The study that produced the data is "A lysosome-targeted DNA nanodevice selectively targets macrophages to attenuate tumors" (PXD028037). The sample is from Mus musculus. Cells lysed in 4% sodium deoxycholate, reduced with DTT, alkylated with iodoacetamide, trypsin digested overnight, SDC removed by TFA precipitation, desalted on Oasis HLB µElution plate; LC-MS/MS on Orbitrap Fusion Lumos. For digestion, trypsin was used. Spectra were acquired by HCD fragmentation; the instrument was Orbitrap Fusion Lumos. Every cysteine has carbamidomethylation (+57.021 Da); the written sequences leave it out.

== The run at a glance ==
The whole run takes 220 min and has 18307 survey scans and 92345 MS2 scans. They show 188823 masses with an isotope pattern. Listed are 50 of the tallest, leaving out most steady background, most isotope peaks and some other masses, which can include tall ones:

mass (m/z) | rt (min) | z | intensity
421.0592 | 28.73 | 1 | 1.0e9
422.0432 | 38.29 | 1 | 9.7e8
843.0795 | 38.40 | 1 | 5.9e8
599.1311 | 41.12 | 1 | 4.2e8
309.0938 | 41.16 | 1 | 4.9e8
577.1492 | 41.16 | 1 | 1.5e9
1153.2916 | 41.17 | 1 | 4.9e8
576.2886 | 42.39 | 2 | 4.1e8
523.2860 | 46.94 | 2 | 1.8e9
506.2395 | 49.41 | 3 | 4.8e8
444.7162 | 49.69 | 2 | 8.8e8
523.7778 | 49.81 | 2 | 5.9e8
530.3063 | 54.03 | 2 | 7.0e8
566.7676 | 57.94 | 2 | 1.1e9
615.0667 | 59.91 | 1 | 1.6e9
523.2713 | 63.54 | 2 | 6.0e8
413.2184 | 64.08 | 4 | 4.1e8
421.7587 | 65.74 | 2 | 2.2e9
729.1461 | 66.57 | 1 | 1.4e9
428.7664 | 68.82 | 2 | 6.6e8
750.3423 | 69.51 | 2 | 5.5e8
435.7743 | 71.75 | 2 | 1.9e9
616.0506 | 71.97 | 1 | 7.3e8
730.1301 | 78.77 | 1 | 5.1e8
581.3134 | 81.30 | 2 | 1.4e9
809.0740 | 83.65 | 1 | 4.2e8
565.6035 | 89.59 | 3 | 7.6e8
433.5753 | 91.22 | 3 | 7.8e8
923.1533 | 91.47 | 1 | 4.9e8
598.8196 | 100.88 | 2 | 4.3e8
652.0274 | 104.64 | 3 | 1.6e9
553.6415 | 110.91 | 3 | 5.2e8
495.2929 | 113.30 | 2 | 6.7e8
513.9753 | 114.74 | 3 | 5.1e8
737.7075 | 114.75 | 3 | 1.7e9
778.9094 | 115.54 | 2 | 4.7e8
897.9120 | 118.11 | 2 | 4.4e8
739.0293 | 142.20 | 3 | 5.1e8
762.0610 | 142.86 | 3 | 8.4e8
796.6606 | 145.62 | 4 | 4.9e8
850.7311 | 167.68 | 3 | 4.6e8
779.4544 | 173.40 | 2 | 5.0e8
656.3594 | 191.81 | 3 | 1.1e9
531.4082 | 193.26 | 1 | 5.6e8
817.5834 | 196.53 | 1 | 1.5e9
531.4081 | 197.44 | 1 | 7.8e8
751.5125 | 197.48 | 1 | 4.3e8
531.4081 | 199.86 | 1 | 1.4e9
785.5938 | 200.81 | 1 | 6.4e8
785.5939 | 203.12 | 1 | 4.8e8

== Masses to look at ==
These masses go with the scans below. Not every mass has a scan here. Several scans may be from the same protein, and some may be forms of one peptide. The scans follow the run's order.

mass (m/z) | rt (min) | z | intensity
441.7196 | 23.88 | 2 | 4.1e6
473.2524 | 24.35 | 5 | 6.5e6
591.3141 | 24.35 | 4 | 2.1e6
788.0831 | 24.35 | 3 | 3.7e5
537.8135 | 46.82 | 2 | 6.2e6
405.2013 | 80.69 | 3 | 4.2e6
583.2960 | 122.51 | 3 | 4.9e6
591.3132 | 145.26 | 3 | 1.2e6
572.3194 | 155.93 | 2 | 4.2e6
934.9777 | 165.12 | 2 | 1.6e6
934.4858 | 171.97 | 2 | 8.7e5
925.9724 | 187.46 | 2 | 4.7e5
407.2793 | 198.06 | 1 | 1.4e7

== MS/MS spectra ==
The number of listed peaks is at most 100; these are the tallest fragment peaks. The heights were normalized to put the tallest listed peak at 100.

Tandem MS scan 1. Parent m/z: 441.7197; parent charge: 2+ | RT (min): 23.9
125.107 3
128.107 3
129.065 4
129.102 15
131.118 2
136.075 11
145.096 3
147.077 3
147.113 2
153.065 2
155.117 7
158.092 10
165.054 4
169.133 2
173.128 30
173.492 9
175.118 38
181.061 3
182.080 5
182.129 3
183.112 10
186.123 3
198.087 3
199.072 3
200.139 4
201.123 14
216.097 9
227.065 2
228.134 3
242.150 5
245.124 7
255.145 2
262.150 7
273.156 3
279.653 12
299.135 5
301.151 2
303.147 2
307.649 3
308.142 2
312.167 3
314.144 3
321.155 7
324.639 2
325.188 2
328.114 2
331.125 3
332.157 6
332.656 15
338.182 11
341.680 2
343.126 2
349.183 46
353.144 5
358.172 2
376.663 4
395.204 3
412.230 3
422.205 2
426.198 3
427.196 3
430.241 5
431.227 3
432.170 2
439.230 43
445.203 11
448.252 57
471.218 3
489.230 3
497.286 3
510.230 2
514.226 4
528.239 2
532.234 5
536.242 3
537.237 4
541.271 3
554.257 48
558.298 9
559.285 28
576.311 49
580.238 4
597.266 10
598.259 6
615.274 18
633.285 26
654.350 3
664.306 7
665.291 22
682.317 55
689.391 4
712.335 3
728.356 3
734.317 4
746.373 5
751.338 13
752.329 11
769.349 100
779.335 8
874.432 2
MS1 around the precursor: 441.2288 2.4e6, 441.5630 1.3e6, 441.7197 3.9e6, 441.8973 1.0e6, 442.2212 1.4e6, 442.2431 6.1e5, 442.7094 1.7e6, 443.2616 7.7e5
First choice: LSQDTYR
Posterior probability: 99%
Other contenders: none in contention
Source protein: Neutrophil cytosol factor 1 (Ncf1, Q09014)
Peak identities: 136.075 imm. Y, 158.092 y1-NH3, 173.128 a2, 175.118 y1, 183.112 b2-H2O, 198.087 internal SQ-H2O, 201.123 b2, 216.097 internal SQ, 321.155 y2-NH3, 331.125 internal SQD, 332.656 y5-H2O^2, 338.182 y2, 376.663 y6-NH3^2, 422.205 y3-NH3, 426.198 b4-H2O, 432.170 internal SQDT, 439.230 y3, 536.242 y4-H2O, 537.237 y4-NH3, 554.257 y4, 664.306 y5-H2O, 665.291 y5-NH3, 682.317 y5, 751.338 y6-H2O, 752.329 y6-NH3, 769.349 y6

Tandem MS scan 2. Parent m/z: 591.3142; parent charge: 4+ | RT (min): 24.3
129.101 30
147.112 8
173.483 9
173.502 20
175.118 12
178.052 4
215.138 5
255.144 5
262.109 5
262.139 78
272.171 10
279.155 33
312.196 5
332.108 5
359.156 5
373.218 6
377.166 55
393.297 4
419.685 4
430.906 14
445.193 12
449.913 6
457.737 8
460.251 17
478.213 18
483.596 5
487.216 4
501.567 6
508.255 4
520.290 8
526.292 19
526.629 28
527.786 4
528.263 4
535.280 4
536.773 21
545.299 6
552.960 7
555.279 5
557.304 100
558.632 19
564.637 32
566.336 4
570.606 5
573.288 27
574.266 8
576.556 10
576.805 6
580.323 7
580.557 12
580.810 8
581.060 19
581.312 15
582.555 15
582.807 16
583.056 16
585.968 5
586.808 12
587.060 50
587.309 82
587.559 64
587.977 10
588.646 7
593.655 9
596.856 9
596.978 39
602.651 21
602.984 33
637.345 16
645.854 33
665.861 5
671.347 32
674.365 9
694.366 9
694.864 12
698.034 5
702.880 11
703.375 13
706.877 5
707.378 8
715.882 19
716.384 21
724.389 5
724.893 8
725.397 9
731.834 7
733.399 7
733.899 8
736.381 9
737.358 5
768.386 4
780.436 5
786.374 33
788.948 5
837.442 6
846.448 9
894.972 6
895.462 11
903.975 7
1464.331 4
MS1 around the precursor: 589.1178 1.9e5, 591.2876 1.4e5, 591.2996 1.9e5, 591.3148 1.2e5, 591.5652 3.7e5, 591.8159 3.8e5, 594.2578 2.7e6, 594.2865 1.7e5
First choice: RRPGRPGPLSTDGTKDNPSTPR
Posterior probability: 99%
Other contenders: none in contention
Source protein: Neutrophil cytosol factor 1 (Ncf1, Q09014)
Peak identities: 175.118 y1, 255.144 y2-NH3, 272.171 y2, 279.155 y5^2, 312.196 b5^2, 373.218 y3, 430.906 b12^3, 449.913 b13^3, 457.737 y8^2, 460.251 y4, 483.596 b14^3, 508.255 y9^2, 526.292 b15^3, 526.629 b15^3 13C, 528.263 y10-NH3^2, 536.773 y10^2, 557.304 y5, 564.637 b16^3, 586.808 parent-H2O^4, 587.060 parent-NH3^4, 587.309 parent-NH3^4 13C, 587.559 parent-NH3^4 13C2, 602.651 b17^3, 602.984 b17^3 13C, 637.345 b12-NH3^2, 645.854 b12^2, 671.347 y6, 674.365 b13^2, 715.882 b14-H2O^2, 716.384 b14-NH3^2, 724.893 b14^2, 725.397 b14^2 13C, 786.374 y7, 837.442 b16-H2O^2, 846.448 b16^2

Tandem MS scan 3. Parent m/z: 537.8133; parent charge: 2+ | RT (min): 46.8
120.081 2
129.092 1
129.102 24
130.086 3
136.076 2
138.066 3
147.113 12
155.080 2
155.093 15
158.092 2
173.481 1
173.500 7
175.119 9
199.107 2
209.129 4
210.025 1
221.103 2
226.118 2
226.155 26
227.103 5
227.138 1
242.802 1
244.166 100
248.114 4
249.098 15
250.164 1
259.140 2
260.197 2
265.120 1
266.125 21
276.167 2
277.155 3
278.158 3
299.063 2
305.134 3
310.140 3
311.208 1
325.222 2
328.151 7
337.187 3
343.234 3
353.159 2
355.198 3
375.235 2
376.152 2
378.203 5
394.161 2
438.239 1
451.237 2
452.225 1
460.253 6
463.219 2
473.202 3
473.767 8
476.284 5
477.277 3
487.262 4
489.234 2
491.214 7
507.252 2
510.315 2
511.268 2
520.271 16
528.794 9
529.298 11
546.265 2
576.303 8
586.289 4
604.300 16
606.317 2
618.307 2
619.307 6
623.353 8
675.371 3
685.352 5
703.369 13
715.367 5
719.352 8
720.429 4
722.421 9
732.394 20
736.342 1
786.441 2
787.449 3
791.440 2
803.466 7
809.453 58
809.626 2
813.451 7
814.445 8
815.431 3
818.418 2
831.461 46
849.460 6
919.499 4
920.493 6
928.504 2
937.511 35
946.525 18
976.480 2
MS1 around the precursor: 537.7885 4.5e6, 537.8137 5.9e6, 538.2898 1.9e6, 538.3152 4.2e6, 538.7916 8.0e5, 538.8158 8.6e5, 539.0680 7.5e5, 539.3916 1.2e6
First choice: KPETYLVPK
Posterior probability: 99%
Other contenders: none in contention
Source protein: Neutrophil cytosol factor 1 (Ncf1, Q09014)
Peak identities: 129.102 y1-H2O, 130.086 y1-NH3, 136.076 imm. Y, 147.113 y1, 199.107 internal PE-CO, 209.129 b2-NH3, 226.155 b2, 227.103 internal PE, 227.138 y2-NH3, 244.166 y2, 265.120 internal TY, 277.155 internal YL, 310.140 internal PET-H2O, 325.222 y3-H2O, 328.151 internal PET, 337.187 b3-H2O, 343.234 y3, 355.198 b3, 376.152 internal ETY-H2O, 378.203 internal TYL, 394.161 internal ETY, 438.239 b4-H2O, 473.767 y8^2, 491.214 internal PETY, 529.298 parent-NH3^2, 604.300 internal PETYL, 619.307 b5, 703.369 internal PETYLV, 715.367 b6-NH3, 720.429 y6, 732.394 b6, 803.466 a7, 813.451 b7-H2O, 831.461 b7, 946.525 y8
Probably co-isolated: HQSVFTVTR/2 at m/z 537.79, with 175.119 y1, 266.125 b2, 276.167 y2, 353.159 b3, 375.235 y3, 452.225 b4, 476.284 y4, 623.353 y5, 722.421 y6, 809.453 y7, 937.511 y8

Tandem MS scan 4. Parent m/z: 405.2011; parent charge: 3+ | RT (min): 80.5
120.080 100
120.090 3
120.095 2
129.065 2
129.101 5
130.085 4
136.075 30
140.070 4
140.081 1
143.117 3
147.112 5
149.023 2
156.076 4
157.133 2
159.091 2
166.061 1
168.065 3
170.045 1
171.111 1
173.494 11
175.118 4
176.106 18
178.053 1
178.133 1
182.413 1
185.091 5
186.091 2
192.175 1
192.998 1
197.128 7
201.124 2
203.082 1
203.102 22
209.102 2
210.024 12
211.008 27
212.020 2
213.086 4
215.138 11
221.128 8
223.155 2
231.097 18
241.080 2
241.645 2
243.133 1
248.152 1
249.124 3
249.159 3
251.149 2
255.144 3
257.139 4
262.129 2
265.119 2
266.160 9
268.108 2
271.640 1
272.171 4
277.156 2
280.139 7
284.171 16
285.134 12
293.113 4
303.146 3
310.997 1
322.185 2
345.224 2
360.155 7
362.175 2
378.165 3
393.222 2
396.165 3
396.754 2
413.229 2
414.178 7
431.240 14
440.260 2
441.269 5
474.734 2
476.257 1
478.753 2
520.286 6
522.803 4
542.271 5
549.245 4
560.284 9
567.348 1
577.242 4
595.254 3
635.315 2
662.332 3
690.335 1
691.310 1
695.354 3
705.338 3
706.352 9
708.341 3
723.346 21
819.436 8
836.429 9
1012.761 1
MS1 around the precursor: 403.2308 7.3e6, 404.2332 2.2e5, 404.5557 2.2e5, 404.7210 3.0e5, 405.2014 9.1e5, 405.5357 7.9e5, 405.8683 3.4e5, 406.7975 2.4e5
First choice: FTEIYEFHK
Posterior probability: 99%
Other contenders: none in contention
Source protein: Neutrophil cytosol factor 1 (Ncf1, Q09014)
Peak identities: 120.080 imm. F, 129.101 y1-H2O, 130.085 y1-NH3, 136.075 imm. Y, 147.112 y1, 203.102 internal TE-CO, 213.086 internal TE-H2O, 215.138 internal EI-CO, 221.128 a2, 231.097 internal TE, 243.133 internal EI, 249.124 b2, 249.159 internal IY-CO, 257.139 internal FH-CO, 265.119 internal YE-CO, 266.160 y2-H2O, 271.640 y4-H2O^2, 277.156 internal IY, 284.171 y2, 285.134 internal FH, 293.113 internal YE, 360.155 b3-H2O, 362.175 y5^2, 378.165 b3, 396.165 internal EFH-H2O, 413.229 y3-H2O, 414.178 internal EFH, 431.240 y3, 542.271 y4-H2O, 560.284 y4, 577.242 internal YEFH, 705.338 y5-H2O, 723.346 y5, 836.429 y6

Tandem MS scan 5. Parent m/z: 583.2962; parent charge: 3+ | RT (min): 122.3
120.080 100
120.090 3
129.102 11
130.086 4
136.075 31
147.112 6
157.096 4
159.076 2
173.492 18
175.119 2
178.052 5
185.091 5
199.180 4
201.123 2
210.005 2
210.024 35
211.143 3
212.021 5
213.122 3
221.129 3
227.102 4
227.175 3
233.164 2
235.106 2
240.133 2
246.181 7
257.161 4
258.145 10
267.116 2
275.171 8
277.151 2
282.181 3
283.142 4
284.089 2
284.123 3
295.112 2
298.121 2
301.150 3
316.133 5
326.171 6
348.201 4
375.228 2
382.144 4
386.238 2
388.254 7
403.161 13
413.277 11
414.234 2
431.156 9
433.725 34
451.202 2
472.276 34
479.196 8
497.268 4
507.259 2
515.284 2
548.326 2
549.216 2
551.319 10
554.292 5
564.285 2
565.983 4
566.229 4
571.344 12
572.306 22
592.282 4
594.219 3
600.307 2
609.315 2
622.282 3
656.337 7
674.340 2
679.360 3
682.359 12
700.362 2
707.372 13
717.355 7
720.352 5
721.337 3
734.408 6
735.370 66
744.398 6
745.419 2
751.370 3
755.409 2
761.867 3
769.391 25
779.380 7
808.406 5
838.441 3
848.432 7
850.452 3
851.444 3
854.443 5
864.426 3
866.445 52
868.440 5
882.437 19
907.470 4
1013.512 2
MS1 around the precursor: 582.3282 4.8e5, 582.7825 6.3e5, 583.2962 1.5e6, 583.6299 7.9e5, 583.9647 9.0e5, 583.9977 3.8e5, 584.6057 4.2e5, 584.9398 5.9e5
First choice: KGDITGYFPSMYLQK
Posterior probability: 99%
Other contenders: none in contention
Source protein: Neutrophil cytosol factor 1 (Ncf1, Q09014)
Peak identities: 120.080 imm. F, 129.102 y1-H2O, 130.086 y1-NH3, 136.075 imm. Y, 147.112 y1, 157.096 internal PS-CO, 159.076 internal TG, 185.091 internal PS, 257.161 y2-H2O, 258.145 b5^2, 267.116 internal MY-CO, 275.171 y2, 283.142 b3-H2O, 284.123 b3-NH3, 295.112 internal MY, 298.121 internal PSM-H2O, 301.150 b3, 316.133 internal PSM, 382.144 internal SMY, 386.238 a4, 388.254 y3, 414.234 b4, 433.725 y7^2, 479.196 internal PSMY, 497.268 b5-H2O, 507.259 y8^2, 515.284 b5, 551.319 y4, 554.292 b6-H2O, 572.306 b6, 592.282 internal PSMYL, 682.359 y5, 707.372 a7, 717.355 b7-H2O, 735.370 b7, 769.391 y6, 848.432 y7-H2O, 854.443 a8, 864.426 b8-H2O, 866.445 y7, 882.437 b8, 1013.512 y8

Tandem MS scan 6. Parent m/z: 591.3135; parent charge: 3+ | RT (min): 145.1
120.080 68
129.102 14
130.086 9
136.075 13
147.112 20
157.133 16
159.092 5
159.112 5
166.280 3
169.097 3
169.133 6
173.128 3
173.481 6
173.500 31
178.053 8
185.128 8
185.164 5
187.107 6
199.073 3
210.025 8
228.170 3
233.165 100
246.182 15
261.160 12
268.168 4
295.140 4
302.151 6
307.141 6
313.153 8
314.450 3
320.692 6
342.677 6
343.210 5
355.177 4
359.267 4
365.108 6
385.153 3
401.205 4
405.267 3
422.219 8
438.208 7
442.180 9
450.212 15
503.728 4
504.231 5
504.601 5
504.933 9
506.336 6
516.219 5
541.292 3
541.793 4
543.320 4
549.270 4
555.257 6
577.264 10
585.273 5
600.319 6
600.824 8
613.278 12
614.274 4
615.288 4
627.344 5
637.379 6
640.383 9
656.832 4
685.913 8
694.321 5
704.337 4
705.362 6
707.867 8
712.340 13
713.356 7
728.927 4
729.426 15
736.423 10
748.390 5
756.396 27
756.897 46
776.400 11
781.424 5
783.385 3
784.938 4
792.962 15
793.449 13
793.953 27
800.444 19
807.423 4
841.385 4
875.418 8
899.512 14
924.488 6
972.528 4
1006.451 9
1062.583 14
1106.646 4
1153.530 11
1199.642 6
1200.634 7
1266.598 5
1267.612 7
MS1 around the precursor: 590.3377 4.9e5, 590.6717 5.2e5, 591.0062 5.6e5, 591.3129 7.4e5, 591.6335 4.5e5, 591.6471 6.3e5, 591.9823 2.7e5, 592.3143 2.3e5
First choice: FIPSQHYVYMFLVK
Posterior probability: 99%
Other contenders: none in contention
Source protein: Neutrophil cytosol factor 1 (Ncf1, Q09014)
Peak identities: 120.080 imm. F, 129.102 y1-H2O, 130.086 y1-NH3, 136.075 imm. Y, 147.112 y1, 228.170 y2-H2O, 233.165 a2, 246.182 y2, 261.160 b2, 295.140 internal PSQ-H2O, 313.153 internal PSQ, 359.267 y3, 442.180 internal YMF, 450.212 internal PSQH, 504.601 y12^3, 506.336 y4, 600.319 y9^2, 600.824 y9^2 13C, 613.278 internal PSQHY, 637.379 y5, 707.867 y11^2, 712.340 internal PSQHYV, 756.396 y12^2, 756.897 y12^2 13C, 800.444 y6, 899.512 y7, 1062.583 y8, 1199.642 y9, 1266.598 b10

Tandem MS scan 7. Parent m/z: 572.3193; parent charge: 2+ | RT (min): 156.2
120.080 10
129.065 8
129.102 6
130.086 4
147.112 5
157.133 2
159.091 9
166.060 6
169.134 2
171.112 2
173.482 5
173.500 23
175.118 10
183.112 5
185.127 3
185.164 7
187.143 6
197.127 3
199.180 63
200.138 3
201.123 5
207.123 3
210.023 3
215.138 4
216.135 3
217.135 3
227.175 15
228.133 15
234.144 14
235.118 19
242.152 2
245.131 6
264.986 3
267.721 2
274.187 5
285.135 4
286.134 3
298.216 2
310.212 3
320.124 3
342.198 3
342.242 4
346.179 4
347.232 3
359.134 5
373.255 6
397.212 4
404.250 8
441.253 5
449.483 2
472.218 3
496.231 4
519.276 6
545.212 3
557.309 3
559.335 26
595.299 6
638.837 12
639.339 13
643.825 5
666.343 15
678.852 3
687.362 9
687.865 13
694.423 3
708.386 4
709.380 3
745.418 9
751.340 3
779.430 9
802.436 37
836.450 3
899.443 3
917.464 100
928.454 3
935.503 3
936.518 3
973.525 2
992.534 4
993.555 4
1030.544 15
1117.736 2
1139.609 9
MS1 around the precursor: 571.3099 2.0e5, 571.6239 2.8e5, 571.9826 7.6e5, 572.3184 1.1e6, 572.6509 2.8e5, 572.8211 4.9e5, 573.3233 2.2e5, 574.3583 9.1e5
First choice: LLDGWWVVR
Posterior probability: 99%
Other contenders: none in contention
Source protein: Neutrophil cytosol factor 1 (Ncf1, Q09014)
Peak identities: 159.091 imm. W, 175.118 y1, 199.180 a2, 227.175 b2, 274.187 y2, 342.198 b3, 359.134 internal DGW, 373.255 y3, 472.218 internal LDGW, 545.212 internal DGWW, 559.335 y4, 745.418 y5, 802.436 y6, 899.443 y7-H2O, 917.464 y7, 1030.544 y8
Probably co-isolated: GAVLPHFNVLFDGLSK/3 at m/z 571.98, with 129.065 b2, 147.112 y1, 228.133 b3, 234.144 y2, 404.250 y4, 519.276 y5, 666.343 y6, 779.430 y7, 935.503 b9, 992.534 y9, 1139.609 y10

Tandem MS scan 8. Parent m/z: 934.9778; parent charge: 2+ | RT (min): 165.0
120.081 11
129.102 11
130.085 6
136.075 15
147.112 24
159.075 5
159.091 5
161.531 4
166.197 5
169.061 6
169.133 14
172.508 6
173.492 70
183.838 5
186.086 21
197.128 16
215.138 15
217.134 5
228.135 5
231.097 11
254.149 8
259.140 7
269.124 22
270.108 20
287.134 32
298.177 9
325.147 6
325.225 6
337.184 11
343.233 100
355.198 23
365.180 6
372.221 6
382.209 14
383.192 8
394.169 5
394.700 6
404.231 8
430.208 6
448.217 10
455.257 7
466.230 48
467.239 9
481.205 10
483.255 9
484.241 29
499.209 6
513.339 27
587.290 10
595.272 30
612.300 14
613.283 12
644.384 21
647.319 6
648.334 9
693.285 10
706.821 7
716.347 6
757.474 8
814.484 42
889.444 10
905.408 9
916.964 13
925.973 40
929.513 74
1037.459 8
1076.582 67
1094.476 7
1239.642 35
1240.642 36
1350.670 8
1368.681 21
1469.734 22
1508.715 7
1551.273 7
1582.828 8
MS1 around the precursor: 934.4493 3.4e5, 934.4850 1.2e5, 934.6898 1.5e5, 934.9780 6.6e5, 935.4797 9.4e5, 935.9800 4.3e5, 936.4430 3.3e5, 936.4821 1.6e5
First choice: QGTLTEYFN[+0.9840]GLMGLPVK
Posterior probability: 99%
Other contenders: none in contention
Source protein: Neutrophil cytosol factor 1 (Ncf1, Q09014)
Peak identities: 120.081 imm. F, 129.102 y1-H2O, 130.085 y1-NH3, 136.075 imm. Y, 147.112 y1, 159.075 internal GT, 169.061 b2-NH3, 169.133 internal PV-CO, 186.086 b2, 197.128 internal PV, 215.138 internal TL, 231.097 internal TE, 259.140 a3, 269.124 b3-H2O, 270.108 b3-NH3, 287.134 b3, 325.225 y3-H2O, 343.233 y3, 382.209 b4-H2O, 383.192 b4-NH3, 483.255 b5-H2O, 484.241 b5-NH3, 513.339 y5, 612.300 b6-H2O, 613.283 b6-NH3, 644.384 y6, 757.474 y7, 814.484 y8, 925.973 parent-H2O^2, 929.513 y9, 1037.459 b9-H2O, 1076.582 y10, 1094.476 b10-H2O, 1239.642 y11, 1240.642 y11 13C, 1350.670 y12-H2O, 1368.681 y12, 1469.734 y13, 1508.715 b14-H2O, 1582.828 y14

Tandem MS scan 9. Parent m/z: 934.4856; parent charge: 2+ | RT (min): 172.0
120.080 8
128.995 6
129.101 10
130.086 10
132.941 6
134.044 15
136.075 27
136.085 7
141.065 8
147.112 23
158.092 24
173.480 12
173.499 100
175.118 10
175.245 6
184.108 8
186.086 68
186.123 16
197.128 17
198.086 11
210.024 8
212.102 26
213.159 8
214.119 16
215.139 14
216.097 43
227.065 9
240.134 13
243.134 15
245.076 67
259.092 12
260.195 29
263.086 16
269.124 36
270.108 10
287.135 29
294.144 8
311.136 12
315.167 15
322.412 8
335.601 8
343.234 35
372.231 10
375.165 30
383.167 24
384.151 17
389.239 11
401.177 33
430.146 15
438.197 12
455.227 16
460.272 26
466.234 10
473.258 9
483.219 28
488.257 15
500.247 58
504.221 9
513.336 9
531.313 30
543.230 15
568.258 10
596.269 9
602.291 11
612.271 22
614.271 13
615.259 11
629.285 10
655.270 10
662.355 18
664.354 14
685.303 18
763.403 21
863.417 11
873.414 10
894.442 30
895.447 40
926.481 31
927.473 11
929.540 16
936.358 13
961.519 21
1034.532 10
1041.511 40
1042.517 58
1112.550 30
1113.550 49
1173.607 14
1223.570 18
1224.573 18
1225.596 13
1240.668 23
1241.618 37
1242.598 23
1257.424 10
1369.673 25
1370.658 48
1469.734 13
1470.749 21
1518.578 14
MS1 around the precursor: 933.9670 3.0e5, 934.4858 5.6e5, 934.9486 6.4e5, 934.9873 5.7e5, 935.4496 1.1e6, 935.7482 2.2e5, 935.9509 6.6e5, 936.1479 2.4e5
Compared with scan 8, this peptide measures about 0.98 Da lighter. Shared peaks include that scan's b2, b3, y1, y3 and y5.
First choice: QGTLTEYFNGLMGLPVK
Posterior probability: 90%
Other contenders: none in contention
Source protein: Neutrophil cytosol factor 1 (Ncf1, Q09014)
Peak identities: 120.080 imm. F, 129.101 y1-H2O, 130.086 y1-NH3, 136.075 imm. Y, 147.112 y1, 158.092 a2, 186.086 b2, 269.124 b3-H2O, 270.108 b3-NH3, 287.135 b3, 343.234 y3, 513.336 y5, 1224.573 b11
Probably co-isolated: NATNVEQAFMTMAAEIK/2 at m/z 934.95, with 260.195 y2, 389.239 y3, 401.177 b4, 460.272 y4, 500.247 b5, 531.313 y5, 629.285 b6, 662.355 y6, 763.403 y7, 894.442 y8, 1041.511 y9, 1112.550 y10

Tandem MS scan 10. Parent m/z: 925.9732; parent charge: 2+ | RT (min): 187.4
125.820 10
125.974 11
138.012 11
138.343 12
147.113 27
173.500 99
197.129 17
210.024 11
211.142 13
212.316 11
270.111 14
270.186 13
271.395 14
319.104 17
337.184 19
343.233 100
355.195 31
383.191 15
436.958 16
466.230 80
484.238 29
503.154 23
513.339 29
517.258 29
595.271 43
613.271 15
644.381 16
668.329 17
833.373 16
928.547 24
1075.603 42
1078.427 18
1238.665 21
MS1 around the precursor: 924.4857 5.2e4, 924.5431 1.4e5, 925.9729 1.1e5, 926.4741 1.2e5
Compared with scan 9, the neutral mass is about 17.02 Da lighter. The peaks in common include scan 9's y1, y3 and y5. Moved by the same mass: scan 9's b3 to 270.111.
First choice: [-17.0265]-QGTLTEYFNGLMGLPVK
Posterior probability: 99%
Other contenders: none in contention
Source protein: Neutrophil cytosol factor 1 (Ncf1, Q09014)
Peak identities: 147.113 y1, 197.129 internal PV, 211.142 internal LP, 270.111 b3, 343.233 y3, 355.195 a4, 383.191 b4, 466.230 b5-H2O, 484.238 b5, 513.339 y5, 595.271 b6-H2O, 613.271 b6, 644.381 y6, 928.547 y9, 1075.603 y10, 1238.665 y11

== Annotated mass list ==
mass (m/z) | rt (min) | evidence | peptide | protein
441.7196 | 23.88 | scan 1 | LSQDTYR | Ncf1
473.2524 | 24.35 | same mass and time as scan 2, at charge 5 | RRPGRPGPLSTDGTKDNPSTPR | Ncf1
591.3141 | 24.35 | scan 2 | RRPGRPGPLSTDGTKDNPSTPR | Ncf1
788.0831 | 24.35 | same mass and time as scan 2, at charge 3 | RRPGRPGPLSTDGTKDNPSTPR | Ncf1
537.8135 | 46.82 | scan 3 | KPETYLVPK | Ncf1
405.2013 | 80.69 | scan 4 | FTEIYEFHK | Ncf1
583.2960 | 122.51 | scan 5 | KGDITGYFPSMYLQK | Ncf1
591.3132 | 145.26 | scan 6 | FIPSQHYVYMFLVK | Ncf1
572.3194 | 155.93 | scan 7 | LLDGWWVVR | Ncf1
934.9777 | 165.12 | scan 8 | QGTLTEYFN[+0.9840]GLMGLPVK | Ncf1
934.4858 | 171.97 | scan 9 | QGTLTEYFNGLMGLPVK | Ncf1
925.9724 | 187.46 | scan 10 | [-17.0265]-QGTLTEYFNGLMGLPVK | Ncf1
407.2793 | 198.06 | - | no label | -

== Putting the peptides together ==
- Scans 1, 2, 3, 4, 5, 6, 7, 8, 9 and 10: 8 peptides of Neutrophil cytosol factor 1 (Ncf1, Q09014). These scans cover residues 18-31, 44-52, 91-107, 135-143, 259-282, 320-326 and 337-358 of its 390 residues.